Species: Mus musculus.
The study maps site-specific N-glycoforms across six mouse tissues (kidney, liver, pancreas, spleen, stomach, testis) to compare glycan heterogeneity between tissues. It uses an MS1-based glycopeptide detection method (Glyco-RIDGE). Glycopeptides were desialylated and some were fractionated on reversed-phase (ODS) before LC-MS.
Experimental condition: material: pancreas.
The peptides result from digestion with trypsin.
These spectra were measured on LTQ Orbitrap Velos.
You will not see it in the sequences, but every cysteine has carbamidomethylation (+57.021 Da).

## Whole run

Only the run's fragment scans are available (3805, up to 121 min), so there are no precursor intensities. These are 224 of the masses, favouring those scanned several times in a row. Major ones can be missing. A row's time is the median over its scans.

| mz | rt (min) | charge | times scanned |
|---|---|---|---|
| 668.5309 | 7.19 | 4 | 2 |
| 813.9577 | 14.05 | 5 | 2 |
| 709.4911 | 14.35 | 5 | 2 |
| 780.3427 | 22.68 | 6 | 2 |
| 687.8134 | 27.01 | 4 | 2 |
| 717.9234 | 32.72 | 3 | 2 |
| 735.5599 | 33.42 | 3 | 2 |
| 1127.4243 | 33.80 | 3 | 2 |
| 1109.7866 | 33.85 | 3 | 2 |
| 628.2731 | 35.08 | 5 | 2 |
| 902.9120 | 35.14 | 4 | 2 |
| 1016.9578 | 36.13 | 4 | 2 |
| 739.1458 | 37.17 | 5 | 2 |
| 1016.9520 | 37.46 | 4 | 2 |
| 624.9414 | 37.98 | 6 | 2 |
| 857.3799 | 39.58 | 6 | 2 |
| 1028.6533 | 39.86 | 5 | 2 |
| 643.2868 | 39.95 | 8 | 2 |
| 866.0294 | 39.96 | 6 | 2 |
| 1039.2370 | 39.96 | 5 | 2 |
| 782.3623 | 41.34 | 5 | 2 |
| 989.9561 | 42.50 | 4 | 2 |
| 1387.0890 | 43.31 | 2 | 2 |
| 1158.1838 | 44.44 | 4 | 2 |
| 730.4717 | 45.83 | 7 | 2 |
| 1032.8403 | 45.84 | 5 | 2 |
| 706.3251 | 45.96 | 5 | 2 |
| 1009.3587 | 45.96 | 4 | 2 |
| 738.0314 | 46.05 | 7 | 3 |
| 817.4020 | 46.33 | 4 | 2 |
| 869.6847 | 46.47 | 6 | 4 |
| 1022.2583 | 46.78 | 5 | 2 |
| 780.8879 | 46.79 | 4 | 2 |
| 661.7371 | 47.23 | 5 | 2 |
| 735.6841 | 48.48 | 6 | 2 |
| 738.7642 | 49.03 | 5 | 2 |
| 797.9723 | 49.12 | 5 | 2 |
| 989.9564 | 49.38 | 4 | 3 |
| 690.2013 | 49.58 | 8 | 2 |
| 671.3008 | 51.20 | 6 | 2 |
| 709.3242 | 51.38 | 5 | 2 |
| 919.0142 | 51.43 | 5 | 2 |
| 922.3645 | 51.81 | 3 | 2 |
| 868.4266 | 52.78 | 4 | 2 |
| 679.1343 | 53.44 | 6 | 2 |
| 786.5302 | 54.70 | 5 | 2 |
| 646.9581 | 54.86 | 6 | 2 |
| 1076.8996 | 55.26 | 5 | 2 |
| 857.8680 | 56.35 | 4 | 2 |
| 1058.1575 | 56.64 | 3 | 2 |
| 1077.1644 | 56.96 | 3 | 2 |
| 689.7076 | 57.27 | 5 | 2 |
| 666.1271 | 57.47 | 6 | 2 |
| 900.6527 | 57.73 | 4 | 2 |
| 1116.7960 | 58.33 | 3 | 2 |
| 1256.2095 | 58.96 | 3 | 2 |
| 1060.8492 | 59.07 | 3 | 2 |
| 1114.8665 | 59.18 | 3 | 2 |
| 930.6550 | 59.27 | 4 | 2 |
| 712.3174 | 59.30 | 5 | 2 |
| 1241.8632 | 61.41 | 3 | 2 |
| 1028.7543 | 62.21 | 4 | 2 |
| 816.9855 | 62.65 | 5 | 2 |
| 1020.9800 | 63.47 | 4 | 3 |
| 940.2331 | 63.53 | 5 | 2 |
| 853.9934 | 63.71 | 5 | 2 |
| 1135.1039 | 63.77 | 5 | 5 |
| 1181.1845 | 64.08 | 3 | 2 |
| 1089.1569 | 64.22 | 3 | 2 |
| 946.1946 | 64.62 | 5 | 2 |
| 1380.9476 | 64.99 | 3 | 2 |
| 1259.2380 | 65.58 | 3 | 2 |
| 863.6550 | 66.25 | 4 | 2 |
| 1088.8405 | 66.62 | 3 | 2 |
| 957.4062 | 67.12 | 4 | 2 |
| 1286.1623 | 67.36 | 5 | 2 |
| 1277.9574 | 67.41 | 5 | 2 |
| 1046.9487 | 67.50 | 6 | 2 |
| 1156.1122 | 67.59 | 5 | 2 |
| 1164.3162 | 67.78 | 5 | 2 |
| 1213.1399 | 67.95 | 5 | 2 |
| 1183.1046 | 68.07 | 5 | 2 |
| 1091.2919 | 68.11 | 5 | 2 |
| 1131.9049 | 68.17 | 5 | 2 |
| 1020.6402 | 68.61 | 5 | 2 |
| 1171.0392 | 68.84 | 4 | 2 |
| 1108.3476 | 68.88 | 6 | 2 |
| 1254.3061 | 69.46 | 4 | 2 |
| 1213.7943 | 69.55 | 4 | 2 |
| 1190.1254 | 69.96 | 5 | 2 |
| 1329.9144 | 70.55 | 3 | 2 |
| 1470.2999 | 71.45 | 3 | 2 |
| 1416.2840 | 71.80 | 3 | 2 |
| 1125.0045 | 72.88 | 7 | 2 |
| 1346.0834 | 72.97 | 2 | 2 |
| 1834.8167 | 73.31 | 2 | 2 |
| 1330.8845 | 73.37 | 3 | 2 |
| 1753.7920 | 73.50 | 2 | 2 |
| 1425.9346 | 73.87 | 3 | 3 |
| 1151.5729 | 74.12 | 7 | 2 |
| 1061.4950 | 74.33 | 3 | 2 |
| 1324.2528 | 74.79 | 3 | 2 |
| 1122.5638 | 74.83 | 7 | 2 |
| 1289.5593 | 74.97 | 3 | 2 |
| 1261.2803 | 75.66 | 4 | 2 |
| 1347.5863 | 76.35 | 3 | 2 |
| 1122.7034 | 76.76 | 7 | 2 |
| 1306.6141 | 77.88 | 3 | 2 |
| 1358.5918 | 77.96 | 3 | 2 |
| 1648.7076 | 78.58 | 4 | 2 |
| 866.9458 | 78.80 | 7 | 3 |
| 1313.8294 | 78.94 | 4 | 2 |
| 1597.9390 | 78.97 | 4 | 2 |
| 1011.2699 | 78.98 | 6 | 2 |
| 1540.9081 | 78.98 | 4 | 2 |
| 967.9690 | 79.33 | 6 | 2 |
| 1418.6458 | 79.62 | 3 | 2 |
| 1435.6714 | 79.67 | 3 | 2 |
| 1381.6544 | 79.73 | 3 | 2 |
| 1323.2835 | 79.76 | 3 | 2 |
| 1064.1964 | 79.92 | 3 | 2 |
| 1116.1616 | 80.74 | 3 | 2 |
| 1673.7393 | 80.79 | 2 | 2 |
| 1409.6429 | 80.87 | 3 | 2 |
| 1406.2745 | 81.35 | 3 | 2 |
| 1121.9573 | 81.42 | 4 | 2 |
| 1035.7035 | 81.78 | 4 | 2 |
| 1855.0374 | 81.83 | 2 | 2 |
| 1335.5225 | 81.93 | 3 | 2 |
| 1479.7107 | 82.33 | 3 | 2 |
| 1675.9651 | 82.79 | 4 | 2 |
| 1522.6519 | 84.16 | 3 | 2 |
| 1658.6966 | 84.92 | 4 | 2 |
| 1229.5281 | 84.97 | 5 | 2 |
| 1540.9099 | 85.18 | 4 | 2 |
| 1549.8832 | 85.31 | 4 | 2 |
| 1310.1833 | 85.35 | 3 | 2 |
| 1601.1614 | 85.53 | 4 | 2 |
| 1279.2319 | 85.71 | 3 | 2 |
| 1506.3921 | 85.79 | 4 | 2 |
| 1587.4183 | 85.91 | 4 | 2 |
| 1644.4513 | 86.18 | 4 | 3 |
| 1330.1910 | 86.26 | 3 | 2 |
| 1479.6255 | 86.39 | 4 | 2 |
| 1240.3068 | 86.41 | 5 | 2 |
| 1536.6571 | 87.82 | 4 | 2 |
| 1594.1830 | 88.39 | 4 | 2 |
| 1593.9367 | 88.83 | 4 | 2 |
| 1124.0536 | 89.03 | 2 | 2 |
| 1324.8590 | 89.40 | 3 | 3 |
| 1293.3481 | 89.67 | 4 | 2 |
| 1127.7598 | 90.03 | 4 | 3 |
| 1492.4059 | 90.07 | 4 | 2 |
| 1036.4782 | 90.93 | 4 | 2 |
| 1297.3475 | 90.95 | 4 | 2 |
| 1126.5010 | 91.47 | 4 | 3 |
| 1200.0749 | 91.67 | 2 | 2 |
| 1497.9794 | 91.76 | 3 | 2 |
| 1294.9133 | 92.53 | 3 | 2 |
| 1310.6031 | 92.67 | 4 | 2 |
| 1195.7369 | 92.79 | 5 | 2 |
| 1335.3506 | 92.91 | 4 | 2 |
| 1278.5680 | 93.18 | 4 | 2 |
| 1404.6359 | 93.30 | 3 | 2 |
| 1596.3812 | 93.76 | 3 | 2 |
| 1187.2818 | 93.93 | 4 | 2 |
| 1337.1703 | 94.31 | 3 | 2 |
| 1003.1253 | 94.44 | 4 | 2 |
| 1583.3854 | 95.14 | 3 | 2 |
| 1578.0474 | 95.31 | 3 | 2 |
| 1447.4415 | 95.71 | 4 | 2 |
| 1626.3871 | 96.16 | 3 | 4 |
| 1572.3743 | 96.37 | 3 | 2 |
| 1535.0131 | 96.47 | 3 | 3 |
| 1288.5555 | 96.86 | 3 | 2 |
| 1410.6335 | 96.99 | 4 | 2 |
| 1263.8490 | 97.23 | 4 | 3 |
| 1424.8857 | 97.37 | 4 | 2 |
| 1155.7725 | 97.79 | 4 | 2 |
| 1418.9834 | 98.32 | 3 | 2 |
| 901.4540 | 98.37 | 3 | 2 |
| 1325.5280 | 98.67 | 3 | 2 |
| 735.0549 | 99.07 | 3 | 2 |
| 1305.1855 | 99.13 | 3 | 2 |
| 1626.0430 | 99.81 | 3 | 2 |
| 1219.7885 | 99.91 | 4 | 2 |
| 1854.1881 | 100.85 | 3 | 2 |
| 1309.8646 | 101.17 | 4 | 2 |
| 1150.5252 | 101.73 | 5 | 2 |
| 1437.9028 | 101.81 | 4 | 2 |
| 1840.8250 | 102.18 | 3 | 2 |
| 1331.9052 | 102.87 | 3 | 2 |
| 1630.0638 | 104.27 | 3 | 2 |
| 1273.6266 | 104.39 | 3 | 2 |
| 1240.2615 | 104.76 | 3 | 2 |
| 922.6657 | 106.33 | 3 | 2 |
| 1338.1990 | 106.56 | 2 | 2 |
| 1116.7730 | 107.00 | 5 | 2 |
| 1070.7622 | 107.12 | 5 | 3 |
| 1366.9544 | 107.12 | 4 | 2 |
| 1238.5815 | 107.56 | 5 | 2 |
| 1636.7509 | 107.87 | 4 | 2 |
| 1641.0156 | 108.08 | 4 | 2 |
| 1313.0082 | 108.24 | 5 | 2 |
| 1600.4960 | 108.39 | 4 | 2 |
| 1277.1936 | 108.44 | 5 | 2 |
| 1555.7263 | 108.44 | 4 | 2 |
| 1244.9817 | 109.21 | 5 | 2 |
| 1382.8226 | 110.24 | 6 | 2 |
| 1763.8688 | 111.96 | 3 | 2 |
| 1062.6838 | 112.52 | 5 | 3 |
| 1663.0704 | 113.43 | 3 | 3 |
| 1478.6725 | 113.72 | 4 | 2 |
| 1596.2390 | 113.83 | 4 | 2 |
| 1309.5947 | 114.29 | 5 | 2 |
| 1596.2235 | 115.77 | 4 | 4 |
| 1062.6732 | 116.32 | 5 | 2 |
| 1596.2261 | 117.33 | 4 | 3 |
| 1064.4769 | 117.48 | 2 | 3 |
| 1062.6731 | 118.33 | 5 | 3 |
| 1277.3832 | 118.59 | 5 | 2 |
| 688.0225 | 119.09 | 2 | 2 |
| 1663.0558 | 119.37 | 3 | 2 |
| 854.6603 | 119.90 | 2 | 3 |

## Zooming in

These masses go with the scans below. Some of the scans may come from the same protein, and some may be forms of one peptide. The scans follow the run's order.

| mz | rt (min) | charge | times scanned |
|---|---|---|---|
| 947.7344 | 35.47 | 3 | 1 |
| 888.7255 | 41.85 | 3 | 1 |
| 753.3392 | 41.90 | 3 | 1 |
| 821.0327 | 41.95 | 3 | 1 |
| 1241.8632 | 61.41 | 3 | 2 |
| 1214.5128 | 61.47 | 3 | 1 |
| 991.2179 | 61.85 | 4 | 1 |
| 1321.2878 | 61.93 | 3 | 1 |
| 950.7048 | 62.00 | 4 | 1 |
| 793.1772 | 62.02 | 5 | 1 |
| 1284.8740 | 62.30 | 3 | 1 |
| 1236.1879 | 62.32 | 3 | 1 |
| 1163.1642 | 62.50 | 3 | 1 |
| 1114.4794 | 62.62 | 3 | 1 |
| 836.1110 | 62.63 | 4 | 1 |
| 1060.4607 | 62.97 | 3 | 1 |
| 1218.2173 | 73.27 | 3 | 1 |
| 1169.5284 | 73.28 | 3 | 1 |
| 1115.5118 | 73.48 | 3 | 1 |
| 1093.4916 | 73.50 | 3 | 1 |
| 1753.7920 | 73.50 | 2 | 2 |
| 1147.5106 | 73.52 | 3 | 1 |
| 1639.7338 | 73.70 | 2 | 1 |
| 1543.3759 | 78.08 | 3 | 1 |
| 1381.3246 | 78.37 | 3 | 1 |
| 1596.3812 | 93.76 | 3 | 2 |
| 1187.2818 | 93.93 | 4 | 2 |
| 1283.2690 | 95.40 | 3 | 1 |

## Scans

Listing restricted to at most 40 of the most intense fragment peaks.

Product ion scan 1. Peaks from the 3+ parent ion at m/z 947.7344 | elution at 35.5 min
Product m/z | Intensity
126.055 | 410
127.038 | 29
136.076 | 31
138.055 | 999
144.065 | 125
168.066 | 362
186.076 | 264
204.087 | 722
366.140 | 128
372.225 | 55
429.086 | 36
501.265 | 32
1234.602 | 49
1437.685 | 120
Top hit: FANNTSVEPQK carrying about 1607 Da of N-glycan of unsettled composition 90%
Protein: Inactive pancreatic lipase-related protein 1 (Pnliprp1, Q5BKQ4)
Identified fragments: 138.06 HexNAc fragment | 204.09 HexNAc | 168.07 HexNAc-2H2O | 186.08 HexNAc-H2O | 366.14 HexHexNAc | 144.07 HexNAc fragment | 1437.69 Y1 | 372.23 y3 | 1234.60 Y0 | 501.27 y4

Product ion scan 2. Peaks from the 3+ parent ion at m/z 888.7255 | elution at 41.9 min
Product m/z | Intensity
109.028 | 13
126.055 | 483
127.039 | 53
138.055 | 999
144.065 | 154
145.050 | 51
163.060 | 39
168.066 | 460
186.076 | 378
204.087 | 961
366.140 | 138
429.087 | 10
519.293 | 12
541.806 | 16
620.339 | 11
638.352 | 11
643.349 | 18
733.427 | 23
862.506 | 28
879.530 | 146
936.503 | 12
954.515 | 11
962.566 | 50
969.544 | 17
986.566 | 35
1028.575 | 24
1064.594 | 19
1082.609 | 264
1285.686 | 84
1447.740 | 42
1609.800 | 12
Top hit: KLN(+1784.63)YTLK 90%
Protein: Aminopeptidase N (Anpep, P97449)
Identified fragments: 138.06 HexNAc fragment | 204.09 HexNAc | 168.07 HexNAc-2H2O | 186.08 HexNAc-H2O | 1082.61 Y1 | 144.07 HexNAc fragment | 879.53 Y0 | 366.14 HexHexNAc | 1285.69 Y2 | 1447.74 Y3 | 733.43 b6 | 643.35 Y2^2+ | 541.81 Y1^2+ | 519.29 b4 | 1609.80 Y4 | 620.34 b5 | 638.35 y5

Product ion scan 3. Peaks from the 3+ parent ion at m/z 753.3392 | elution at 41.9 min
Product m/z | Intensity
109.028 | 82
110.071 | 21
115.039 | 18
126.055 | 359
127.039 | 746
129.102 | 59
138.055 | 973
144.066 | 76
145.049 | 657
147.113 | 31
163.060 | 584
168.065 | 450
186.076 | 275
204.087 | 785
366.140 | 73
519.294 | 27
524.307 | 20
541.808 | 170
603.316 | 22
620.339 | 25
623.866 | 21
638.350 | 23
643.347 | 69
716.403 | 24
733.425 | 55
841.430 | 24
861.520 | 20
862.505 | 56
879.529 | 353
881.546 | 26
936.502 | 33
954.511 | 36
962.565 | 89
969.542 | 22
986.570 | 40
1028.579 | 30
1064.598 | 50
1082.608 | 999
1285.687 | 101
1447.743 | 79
Top hit: KLN(+1378.48)YTLK 90%
Protein: Aminopeptidase N (Anpep, P97449)
Identified fragments: 1082.61 Y1 | 138.06 HexNAc fragment | 204.09 HexNAc | 168.07 HexNAc-2H2O | 879.53 Y0 | 186.08 HexNAc-H2O | 541.81 Y1^2+ | 1285.69 Y2 | 1447.74 Y3 | 144.07 HexNAc fragment | 366.14 HexHexNAc | 643.35 Y2^2+ | 129.10 y1-18 | 733.43 b6 | 147.11 y1 | 519.29 b4 | 620.34 b5 | 716.40 b6-17 | 638.35 y5 | 603.32 b5-17 | 524.31 y4

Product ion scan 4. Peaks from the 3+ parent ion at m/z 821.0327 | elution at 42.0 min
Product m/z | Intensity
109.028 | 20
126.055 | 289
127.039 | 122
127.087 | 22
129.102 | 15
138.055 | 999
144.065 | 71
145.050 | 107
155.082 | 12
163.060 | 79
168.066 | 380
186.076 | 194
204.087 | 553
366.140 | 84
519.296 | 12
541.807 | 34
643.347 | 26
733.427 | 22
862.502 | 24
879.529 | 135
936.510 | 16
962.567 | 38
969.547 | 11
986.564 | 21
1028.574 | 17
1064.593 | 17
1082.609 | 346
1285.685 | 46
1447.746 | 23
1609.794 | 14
Top hit: KLN(+1581.56)YTLK 90%
Protein: Aminopeptidase N (Anpep, P97449)
Identified fragments: 138.06 HexNAc fragment | 204.09 HexNAc | 168.07 HexNAc-2H2O | 1082.61 Y1 | 186.08 HexNAc-H2O | 879.53 Y0 | 366.14 HexHexNAc | 144.07 HexNAc fragment | 1285.69 Y2 | 541.81 Y1^2+ | 643.35 Y2^2+ | 1447.75 Y3 | 733.43 b6 | 129.10 y1-18 | 1609.79 Y4 | 519.30 b4

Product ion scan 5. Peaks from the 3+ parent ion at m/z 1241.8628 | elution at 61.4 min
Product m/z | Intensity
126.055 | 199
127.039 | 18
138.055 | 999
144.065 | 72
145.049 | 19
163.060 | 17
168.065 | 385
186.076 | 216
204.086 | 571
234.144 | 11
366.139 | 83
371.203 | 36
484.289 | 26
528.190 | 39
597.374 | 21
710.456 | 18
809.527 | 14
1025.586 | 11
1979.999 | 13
Top hit: no reliable match

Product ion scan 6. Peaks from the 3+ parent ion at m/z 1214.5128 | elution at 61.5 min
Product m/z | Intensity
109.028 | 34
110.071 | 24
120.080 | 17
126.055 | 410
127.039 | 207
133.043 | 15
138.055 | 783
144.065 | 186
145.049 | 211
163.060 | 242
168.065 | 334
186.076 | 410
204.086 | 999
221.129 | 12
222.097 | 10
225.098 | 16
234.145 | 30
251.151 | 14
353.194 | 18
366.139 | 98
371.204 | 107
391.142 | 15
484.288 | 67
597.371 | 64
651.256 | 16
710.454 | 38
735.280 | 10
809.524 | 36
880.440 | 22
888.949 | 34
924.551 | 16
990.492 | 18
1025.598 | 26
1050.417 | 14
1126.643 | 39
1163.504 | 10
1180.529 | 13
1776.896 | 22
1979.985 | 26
Top hit: FTCN(+1864.63)QTTDVIIIHSK 90%
Protein: Aminopeptidase N (Anpep, P97449)
Identified fragments: 204.09 HexNAc | 138.06 HexNAc fragment | 186.08 HexNAc-H2O | 168.07 HexNAc-2H2O | 144.07 HexNAc fragment | 371.20 y3 | 366.14 HexHexNAc | 484.29 y4 | 597.37 y5 | 1126.64 y10 | 710.45 y6 | 809.52 y7 | 888.95 Y0^2+ | 234.15 y2 | 1979.99 Y1 | 1025.60 y9 | 110.07 imm(H) | 1776.90 Y0 | 353.19 y3-18 | 990.49 Y1^2+ | 120.08 imm(F) | 651.26 b5 | 924.55 y8 | 225.10 HS internal | 133.04 imm(C(cam)) | 391.14 b3-18 | 1050.42 b9-17 | 251.15 IH internal | 1180.53 b10 | 221.13 a2 | 735.28 b6-17 | 1163.50 b10-17

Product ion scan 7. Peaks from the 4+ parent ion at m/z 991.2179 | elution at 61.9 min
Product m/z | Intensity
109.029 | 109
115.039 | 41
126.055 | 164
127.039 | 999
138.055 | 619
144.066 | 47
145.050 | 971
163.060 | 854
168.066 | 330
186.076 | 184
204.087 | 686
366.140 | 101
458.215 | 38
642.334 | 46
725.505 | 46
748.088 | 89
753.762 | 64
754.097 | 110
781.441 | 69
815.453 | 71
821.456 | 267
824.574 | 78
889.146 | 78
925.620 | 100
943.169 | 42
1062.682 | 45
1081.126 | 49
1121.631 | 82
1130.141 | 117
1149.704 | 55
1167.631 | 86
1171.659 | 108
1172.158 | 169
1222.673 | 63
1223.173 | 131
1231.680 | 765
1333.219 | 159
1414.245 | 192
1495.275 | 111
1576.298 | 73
Top hit: WDRIAPASN(+1702.58)VSHTVVLRPLK 90%
Protein: Translocon-associated protein subunit beta (Ssr2, Q9CPW5)
Identified fragments: 1231.68 Y1^2+ | 204.09 HexNAc | 138.06 HexNAc fragment | 168.07 HexNAc-2H2O | 821.46 Y1^3+ | 1414.25 Y3^2+ | 186.08 HexNAc-H2O | 1333.22 Y2^2+ | 1130.14 Y0^2+ | 1495.28 Y4^2+ | 754.10 Y0^3+ isotope | 366.14 HexHexNAc | 925.62 y8 | 889.15 Y2^3+ | 824.57 y7 | 1576.30 Y5^2+ | 753.76 Y0^3+ | 1149.70 y10 | 144.07 HexNAc fragment | 642.33 b5 | 725.51 y6 | 1062.68 y9 | 943.17 Y3^3+ | 458.22 b3

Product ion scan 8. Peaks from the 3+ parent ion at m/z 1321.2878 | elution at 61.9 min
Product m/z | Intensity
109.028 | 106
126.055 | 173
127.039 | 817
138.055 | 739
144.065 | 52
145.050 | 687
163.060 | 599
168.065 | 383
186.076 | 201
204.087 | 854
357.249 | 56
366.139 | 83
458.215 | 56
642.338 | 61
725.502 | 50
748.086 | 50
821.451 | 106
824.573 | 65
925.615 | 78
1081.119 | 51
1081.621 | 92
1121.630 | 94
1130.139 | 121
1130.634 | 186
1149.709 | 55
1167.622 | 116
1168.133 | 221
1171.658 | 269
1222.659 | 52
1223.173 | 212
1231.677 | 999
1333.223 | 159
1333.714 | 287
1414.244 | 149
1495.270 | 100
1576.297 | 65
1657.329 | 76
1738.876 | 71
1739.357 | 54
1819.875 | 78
Top hit: WDRIAPASN(+1702.58)VSHTVVLRPLK 90%
Protein: Translocon-associated protein subunit beta (Ssr2, Q9CPW5)
Identified fragments: 1231.68 Y1^2+ | 204.09 HexNAc | 138.06 HexNAc fragment | 168.07 HexNAc-2H2O | 1333.71 Y2^2+ isotope | 186.08 HexNAc-H2O | 1130.63 Y0^2+ isotope | 1333.22 Y2^2+ | 1414.24 Y3^2+ | 1130.14 Y0^2+ | 821.45 Y1^3+ | 1495.27 Y4^2+ | 366.14 HexHexNAc | 925.62 y8 | 1576.30 Y5^2+ | 824.57 y7 | 642.34 b5 | 357.25 y3 | 458.22 b3 | 1149.71 y10 | 144.07 HexNAc fragment | 725.50 y6

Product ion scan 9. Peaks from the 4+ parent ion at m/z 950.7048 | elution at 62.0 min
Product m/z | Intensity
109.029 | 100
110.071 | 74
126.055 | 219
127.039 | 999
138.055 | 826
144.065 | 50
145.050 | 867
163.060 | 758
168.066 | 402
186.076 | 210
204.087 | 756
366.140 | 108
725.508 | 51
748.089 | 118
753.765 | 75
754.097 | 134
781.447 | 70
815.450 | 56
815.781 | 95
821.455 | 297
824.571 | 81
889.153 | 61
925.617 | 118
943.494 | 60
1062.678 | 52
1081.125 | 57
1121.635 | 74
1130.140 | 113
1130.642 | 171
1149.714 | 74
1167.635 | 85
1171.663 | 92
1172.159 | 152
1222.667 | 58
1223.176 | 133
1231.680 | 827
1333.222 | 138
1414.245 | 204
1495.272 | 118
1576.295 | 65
Top hit: WDRIAPASN(+1540.53)VSHTVVLRPLK 90%
Protein: Translocon-associated protein subunit beta (Ssr2, Q9CPW5)
Identified fragments: 1231.68 Y1^2+ | 138.06 HexNAc fragment | 204.09 HexNAc | 168.07 HexNAc-2H2O | 821.46 Y1^3+ | 186.08 HexNAc-H2O | 1414.25 Y3^2+ | 1130.64 Y0^2+ isotope | 1333.22 Y2^2+ | 754.10 Y0^3+ isotope | 925.62 y8 | 1495.27 Y4^2+ | 1130.14 Y0^2+ | 366.14 HexHexNAc | 824.57 y7 | 753.77 Y0^3+ | 1149.71 y10 | 110.07 imm(H) | 1576.30 Y5^2+ | 889.15 Y2^3+ | 943.49 b17-17^2+ | 1062.68 y9 | 725.51 y6 | 144.07 HexNAc fragment

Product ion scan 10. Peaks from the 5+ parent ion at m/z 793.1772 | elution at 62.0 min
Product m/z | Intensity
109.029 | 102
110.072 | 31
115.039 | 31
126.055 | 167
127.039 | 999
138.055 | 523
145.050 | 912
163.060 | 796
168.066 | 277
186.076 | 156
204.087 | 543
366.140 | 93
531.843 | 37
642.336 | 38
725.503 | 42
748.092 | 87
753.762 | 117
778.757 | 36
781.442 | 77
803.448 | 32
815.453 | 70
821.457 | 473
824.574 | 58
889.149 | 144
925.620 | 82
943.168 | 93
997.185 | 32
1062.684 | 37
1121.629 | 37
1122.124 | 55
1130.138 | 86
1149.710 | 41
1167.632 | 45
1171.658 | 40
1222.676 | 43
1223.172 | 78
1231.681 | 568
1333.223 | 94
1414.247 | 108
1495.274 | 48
Top hit: WDRIAPASN(+1702.58)VSHTVVLRPLK 90%
Protein: Translocon-associated protein subunit beta (Ssr2, Q9CPW5)
Identified fragments: 1231.68 Y1^2+ | 204.09 HexNAc | 138.06 HexNAc fragment | 821.46 Y1^3+ | 168.07 HexNAc-2H2O | 186.08 HexNAc-H2O | 889.15 Y2^3+ | 753.76 Y0^3+ | 1414.25 Y3^2+ | 1333.22 Y2^2+ | 366.14 HexHexNAc | 943.17 Y3^3+ | 1130.14 Y0^2+ | 925.62 y8 | 824.57 y7 | 1495.27 Y4^2+ | 725.50 y6 | 1149.71 y10 | 642.34 b5 | 531.84 y9^2+ | 1062.68 y9 | 997.19 Y4^3+ | 110.07 imm(H)

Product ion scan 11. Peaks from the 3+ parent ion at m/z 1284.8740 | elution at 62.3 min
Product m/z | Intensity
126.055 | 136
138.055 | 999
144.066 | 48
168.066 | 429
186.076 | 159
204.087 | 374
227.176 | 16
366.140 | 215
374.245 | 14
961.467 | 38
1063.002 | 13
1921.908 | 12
Top hit: no confident match

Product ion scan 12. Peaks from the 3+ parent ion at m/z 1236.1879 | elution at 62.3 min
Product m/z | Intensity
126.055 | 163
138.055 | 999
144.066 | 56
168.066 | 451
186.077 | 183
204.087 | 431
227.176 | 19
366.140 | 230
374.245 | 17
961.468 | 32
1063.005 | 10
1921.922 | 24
Top hit: no confident match

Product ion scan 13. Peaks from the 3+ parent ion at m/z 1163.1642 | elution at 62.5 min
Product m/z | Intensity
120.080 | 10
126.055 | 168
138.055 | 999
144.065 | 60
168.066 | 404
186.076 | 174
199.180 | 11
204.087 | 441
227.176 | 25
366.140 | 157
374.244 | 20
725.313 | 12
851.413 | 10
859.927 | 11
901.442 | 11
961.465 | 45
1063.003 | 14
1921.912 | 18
Top hit: no confident match

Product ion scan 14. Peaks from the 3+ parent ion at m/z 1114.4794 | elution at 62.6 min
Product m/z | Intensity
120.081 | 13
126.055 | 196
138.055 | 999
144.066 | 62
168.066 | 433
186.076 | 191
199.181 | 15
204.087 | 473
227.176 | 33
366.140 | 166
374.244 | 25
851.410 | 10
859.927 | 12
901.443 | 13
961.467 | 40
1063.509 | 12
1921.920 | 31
Top hit: no confident match

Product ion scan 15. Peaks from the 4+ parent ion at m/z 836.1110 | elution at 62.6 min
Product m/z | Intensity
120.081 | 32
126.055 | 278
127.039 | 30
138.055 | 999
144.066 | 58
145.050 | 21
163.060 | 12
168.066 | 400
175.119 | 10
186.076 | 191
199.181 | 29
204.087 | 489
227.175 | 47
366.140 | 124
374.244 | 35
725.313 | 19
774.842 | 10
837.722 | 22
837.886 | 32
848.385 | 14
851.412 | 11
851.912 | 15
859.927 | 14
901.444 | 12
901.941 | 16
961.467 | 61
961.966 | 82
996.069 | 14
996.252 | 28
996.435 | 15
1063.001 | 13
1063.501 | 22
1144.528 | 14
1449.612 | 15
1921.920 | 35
Top hit: LLFVGPQHAGN(+1622.58)YSCR 90%
Protein: Alpha-1B-glycoprotein (A1bg, Q19LI2)
Identified fragments: 138.06 HexNAc fragment | 204.09 HexNAc | 168.07 HexNAc-2H2O | 186.08 HexNAc-H2O | 366.14 HexHexNAc | 961.97 Y1^2+ isotope | 961.47 Y1^2+ | 144.07 HexNAc fragment | 227.18 b2 | 1921.92 Y1 | 374.24 b3 | 120.08 imm(F) | 199.18 a2 | 1063.50 Y2^2+ isotope | 859.93 Y0^2+ | 1063.00 Y2^2+ | 175.12 y1

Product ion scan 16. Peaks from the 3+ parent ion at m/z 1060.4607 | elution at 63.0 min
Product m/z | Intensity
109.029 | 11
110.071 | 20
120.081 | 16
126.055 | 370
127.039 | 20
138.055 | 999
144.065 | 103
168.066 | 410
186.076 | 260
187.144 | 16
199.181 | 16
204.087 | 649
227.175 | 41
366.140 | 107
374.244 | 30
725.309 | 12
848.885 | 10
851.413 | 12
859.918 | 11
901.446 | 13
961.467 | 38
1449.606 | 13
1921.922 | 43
Top hit: no reliable match

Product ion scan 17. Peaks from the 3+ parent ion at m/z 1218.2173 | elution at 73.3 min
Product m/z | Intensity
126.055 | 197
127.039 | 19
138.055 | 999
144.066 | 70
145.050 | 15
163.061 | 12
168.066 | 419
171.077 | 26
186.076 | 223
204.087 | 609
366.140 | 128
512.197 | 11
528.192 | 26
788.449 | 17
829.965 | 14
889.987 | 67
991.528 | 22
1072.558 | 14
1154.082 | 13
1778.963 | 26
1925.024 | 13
Top hit: unknown

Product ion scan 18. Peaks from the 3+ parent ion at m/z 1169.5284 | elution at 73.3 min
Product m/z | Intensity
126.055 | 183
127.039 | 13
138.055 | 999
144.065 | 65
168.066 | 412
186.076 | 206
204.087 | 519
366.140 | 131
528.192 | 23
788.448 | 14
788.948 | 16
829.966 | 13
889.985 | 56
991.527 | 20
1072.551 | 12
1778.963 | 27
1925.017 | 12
Top hit: unassigned

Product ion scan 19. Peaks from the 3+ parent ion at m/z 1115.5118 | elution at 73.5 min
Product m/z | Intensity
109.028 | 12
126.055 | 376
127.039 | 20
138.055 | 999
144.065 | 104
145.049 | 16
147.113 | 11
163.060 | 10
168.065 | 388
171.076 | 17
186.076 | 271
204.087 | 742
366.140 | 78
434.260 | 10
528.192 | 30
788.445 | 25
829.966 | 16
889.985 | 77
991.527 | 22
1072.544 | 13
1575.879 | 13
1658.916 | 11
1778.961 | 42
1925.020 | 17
Top hit: not identified

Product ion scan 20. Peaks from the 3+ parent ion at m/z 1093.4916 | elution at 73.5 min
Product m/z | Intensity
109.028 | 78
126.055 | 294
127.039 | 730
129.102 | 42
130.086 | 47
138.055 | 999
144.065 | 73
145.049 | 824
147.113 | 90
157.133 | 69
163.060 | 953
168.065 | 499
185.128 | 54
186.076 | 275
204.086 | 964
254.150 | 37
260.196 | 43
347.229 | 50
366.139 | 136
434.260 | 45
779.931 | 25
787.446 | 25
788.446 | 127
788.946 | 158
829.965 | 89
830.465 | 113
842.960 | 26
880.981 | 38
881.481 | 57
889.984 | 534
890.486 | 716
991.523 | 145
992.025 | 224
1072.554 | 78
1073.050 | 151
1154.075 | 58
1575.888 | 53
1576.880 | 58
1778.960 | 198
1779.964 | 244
Top hit: ALADFIRQN(+1702.58)LSSIK 90%
Protein: Carboxypeptidase B (Cpb1, B2RS76)
Identified fragments: 138.06 HexNAc fragment | 204.09 HexNAc | 890.49 Y1^2+ isotope | 889.98 Y1^2+ | 168.07 HexNAc-2H2O | 186.08 HexNAc-H2O | 1779.96 Y1 isotope | 992.03 Y2^2+ isotope | 1778.96 Y1 | 788.95 Y0^2+ isotope | 1073.05 Y3^2+ isotope | 991.52 Y2^2+ | 366.14 HexHexNAc | 788.45 Y0^2+ | 147.11 y1 | 1072.55 Y3^2+ | 144.07 HexNAc fragment | 157.13 a2 | 1576.88 Y0 isotope | 185.13 b2 | 1575.89 Y0 | 347.23 y3 | 130.09 y1-17 | 434.26 y4 | 260.20 y2 | 129.10 y1-18 | 787.45 b7

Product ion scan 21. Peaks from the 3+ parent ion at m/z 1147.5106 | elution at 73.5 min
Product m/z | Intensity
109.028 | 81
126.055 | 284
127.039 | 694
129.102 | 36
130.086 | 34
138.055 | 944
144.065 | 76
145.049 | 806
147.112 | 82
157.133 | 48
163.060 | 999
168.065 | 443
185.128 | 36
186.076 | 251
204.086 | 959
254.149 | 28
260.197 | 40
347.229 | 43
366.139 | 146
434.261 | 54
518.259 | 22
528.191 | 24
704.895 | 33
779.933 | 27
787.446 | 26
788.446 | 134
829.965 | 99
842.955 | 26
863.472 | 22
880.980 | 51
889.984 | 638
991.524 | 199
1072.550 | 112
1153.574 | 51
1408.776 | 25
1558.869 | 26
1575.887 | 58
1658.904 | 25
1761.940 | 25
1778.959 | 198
Top hit: ALADFIRQN(+1864.63)LSSIK 90%
Protein: Carboxypeptidase B (Cpb1, B2RS76)
Identified fragments: 204.09 HexNAc | 138.06 HexNAc fragment | 889.98 Y1^2+ | 168.07 HexNAc-2H2O | 186.08 HexNAc-H2O | 991.52 Y2^2+ | 1778.96 Y1 | 366.14 HexHexNAc | 788.45 Y0^2+ | 1072.55 Y3^2+ | 147.11 y1 | 144.07 HexNAc fragment | 1575.89 Y0 | 434.26 y4 | 1153.57 Y4^2+ | 157.13 a2 | 347.23 y3 | 260.20 y2 | 129.10 y1-18 | 185.13 b2 | 130.09 y1-17 | 787.45 b7 | 528.19 Hex2HexNAc | 518.26 b5

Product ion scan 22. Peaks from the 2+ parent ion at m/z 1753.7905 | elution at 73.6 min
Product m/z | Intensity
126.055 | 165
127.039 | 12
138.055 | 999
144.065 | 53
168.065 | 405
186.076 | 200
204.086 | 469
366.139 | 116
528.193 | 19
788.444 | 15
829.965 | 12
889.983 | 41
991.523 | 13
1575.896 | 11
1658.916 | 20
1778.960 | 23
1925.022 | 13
Top hit: unassigned

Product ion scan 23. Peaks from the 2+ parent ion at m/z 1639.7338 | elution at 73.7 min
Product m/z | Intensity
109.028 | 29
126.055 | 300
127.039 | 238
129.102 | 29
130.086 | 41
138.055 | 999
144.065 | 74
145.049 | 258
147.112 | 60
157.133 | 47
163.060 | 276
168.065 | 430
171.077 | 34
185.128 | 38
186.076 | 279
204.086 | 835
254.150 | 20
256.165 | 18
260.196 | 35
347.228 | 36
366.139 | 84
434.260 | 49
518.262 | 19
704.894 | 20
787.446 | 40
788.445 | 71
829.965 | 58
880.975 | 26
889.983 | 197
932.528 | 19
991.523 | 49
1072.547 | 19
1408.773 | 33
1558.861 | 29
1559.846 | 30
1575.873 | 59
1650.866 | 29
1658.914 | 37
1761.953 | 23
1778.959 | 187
Top hit: ALADFIRQN(+1702.58)LSSIK 90%
Protein: Carboxypeptidase B (Cpb1, B2RS76)
Identified fragments: 138.06 HexNAc fragment | 204.09 HexNAc | 168.07 HexNAc-2H2O | 186.08 HexNAc-H2O | 889.98 Y1^2+ | 1778.96 Y1 | 366.14 HexHexNAc | 144.07 HexNAc fragment | 788.45 Y0^2+ | 147.11 y1 | 1575.87 Y0 | 434.26 y4 | 991.52 Y2^2+ | 157.13 a2 | 130.09 y1-17 | 787.45 b7 | 185.13 b2 | 347.23 y3 | 260.20 y2 | 129.10 y1-18 | 1072.55 Y3^2+ | 518.26 b5 | 256.17 b3

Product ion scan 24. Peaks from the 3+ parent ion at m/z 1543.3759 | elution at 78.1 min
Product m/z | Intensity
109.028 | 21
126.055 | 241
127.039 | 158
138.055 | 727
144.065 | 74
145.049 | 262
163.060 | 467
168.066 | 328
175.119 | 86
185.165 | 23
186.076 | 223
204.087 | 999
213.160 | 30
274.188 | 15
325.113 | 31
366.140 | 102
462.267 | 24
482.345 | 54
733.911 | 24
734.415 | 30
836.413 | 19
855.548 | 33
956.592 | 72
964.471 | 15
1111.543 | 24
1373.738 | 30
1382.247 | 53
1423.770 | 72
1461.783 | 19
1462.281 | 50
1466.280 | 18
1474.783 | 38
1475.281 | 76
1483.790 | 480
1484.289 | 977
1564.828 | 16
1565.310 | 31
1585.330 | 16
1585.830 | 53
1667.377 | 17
Top hit: VILRPYLTPNNQGLYIFQGN(+1864.63)STVR 90%
Protein: Aminopeptidase N (Anpep, P97449)
Identified fragments: 204.09 HexNAc | 1484.29 Y1^2+ isotope | 138.06 HexNAc fragment | 1483.79 Y1^2+ | 168.07 HexNAc-2H2O | 186.08 HexNAc-H2O | 366.14 HexHexNAc | 175.12 y1 | 144.07 HexNAc fragment | 956.59 b8 | 482.35 b4 | 1382.25 Y0^2+ | 1585.83 Y2^2+ isotope | 855.55 b7 | 213.16 b2 | 734.42 b13^2+ isotope | 733.91 b13^2+ | 462.27 y4 | 185.17 a2 | 1585.33 Y2^2+ | 274.19 y2

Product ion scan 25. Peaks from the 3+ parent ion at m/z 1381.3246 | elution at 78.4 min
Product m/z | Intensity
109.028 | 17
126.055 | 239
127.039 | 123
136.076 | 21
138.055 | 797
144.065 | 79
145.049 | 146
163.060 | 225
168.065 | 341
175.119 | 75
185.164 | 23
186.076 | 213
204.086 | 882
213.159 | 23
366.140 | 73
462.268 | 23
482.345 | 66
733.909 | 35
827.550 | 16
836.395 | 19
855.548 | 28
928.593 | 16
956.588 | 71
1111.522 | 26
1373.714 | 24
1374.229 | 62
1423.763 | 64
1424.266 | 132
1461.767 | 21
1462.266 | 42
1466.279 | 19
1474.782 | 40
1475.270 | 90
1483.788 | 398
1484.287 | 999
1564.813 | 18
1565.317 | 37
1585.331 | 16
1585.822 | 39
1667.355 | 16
Top hit: VILRPYLTPNNQGLYIFQGN(+1378.48)STVR 90%
Protein: Aminopeptidase N (Anpep, P97449)
Identified fragments: 1484.29 Y1^2+ isotope | 204.09 HexNAc | 138.06 HexNAc fragment | 1483.79 Y1^2+ | 168.07 HexNAc-2H2O | 186.08 HexNAc-H2O | 144.07 HexNAc fragment | 175.12 y1 | 366.14 HexHexNAc | 956.59 b8 | 482.35 b4 | 1585.82 Y2^2+ isotope | 733.91 b13^2+ | 855.55 b7 | 213.16 b2 | 185.16 a2 | 462.27 y4 | 136.08 imm(Y) | 1585.33 Y2^2+ | 827.55 a7 | 928.59 a8

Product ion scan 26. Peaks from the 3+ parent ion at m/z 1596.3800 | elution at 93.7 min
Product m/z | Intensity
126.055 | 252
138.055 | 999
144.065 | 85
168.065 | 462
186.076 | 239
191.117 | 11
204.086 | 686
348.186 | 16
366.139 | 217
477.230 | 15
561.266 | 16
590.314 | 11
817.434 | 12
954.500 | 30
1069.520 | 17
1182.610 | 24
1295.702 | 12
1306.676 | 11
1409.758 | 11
Top hit: unidentified

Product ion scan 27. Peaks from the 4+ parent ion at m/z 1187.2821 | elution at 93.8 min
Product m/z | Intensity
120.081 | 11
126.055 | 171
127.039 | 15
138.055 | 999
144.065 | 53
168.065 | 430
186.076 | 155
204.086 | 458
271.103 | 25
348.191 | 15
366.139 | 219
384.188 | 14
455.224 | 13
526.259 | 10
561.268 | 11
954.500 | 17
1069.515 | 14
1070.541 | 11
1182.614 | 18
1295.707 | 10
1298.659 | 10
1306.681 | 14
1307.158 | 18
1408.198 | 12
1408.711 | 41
Top hit: AFENVTDLQWLILDHNLLENSK with an N-glycan of about 2134 Da, composition not settled 90%
Protein: Lumican (Lum, P51885)
Identified fragments: 138.06 HexNAc fragment | 204.09 HexNAc | 168.07 HexNAc-2H2O | 366.14 HexHexNAc | 186.08 HexNAc-H2O | 144.07 HexNAc fragment | 1182.61 y10 | 954.50 y8 | 348.19 y3 | 1069.52 y9 | 1306.68 Y0^2+ | 1408.20 Y1^2+ | 561.27 b5 | 120.08 imm(F) | 526.26 y9-18^2+ | 1295.71 y11

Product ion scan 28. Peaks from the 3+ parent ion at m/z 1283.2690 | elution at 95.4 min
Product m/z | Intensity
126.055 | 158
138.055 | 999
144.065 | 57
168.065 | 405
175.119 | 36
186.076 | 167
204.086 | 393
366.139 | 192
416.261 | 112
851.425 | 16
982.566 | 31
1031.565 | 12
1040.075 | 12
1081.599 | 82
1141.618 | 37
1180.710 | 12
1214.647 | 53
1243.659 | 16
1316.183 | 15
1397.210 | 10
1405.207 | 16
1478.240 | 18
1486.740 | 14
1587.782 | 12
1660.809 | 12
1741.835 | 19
Top hit: DAVRN(+1768.64)LTEVVPQLLDQLR 90%
Protein: Laminin subunit alpha-4 (Lama4, P97927)
Identified fragments: 138.06 HexNAc fragment | 168.07 HexNAc-2H2O | 204.09 HexNAc | 366.14 HexHexNAc | 186.08 HexNAc-H2O | 416.26 y3 | 144.07 HexNAc fragment | 1214.65 Y1+Fuc^2+ | 1141.62 Y1^2+ | 175.12 y1 | 982.57 y8 | 1405.21 Y4^2+ | 1316.18 Y2+Fuc^2+ | 1040.08 Y0^2+ | 1180.71 y10

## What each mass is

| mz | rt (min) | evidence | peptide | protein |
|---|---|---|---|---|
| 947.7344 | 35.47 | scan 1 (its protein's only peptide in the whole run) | FANNTSVEPQK carrying about 1607 Da of N-glycan of unsettled composition | Pnliprp1 (rests on one peptide) |
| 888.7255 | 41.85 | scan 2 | KLN(+1784.63)YTLK | Anpep |
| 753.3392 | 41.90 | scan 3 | KLN(+1378.48)YTLK | Anpep |
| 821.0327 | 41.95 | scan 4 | KLN(+1581.56)YTLK | Anpep |
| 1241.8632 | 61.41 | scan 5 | no label | - |
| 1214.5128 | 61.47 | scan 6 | FTCN(+1864.63)QTTDVIIIHSK | Anpep |
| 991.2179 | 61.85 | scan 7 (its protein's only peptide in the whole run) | WDRIAPASN(+1702.58)VSHTVVLRPLK | Ssr2 (rests on one peptide) |
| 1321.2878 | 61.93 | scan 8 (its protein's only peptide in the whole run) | WDRIAPASN(+1702.58)VSHTVVLRPLK | Ssr2 (rests on one peptide) |
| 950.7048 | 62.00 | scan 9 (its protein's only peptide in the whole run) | WDRIAPASN(+1540.53)VSHTVVLRPLK | Ssr2 (rests on one peptide) |
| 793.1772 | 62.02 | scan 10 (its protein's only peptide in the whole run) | WDRIAPASN(+1702.58)VSHTVVLRPLK | Ssr2 (rests on one peptide) |
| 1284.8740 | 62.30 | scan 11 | no label | - |
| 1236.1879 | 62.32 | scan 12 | no label | - |
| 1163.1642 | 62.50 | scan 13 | no label | - |
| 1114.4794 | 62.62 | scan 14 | no label | - |
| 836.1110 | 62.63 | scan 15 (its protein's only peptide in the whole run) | LLFVGPQHAGN(+1622.58)YSCR | A1bg (rests on one peptide) |
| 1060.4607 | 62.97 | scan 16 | no label | - |
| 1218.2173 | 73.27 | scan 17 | no label | - |
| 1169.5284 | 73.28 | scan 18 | no label | - |
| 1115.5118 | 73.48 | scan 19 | no label | - |
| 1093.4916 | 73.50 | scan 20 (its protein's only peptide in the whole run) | ALADFIRQN(+1702.58)LSSIK | Cpb1 (rests on one peptide) |
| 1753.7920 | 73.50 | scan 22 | no label | - |
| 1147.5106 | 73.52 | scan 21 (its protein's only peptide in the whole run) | ALADFIRQN(+1864.63)LSSIK | Cpb1 (rests on one peptide) |
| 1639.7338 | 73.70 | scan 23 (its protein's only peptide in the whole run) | ALADFIRQN(+1702.58)LSSIK | Cpb1 (rests on one peptide) |
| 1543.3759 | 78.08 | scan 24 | VILRPYLTPNNQGLYIFQGN(+1864.63)STVR | Anpep |
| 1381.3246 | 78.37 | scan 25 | VILRPYLTPNNQGLYIFQGN(+1378.48)STVR | Anpep |
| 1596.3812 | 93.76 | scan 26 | no label | - |
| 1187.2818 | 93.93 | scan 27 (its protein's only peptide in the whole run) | AFENVTDLQWLILDHNLLENSK carrying about 2134 Da of N-glycan of unsettled composition | Lum (rests on one peptide) |
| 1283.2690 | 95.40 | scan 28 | DAVRN(+1768.64)LTEVVPQLLDQLR | Lama4 |

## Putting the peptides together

- Scans 2, 3, 4, 6, 24 and 25: 3 peptides of Aminopeptidase N (Anpep, P97449). These scans cover residues 87-132 of its 966 residues.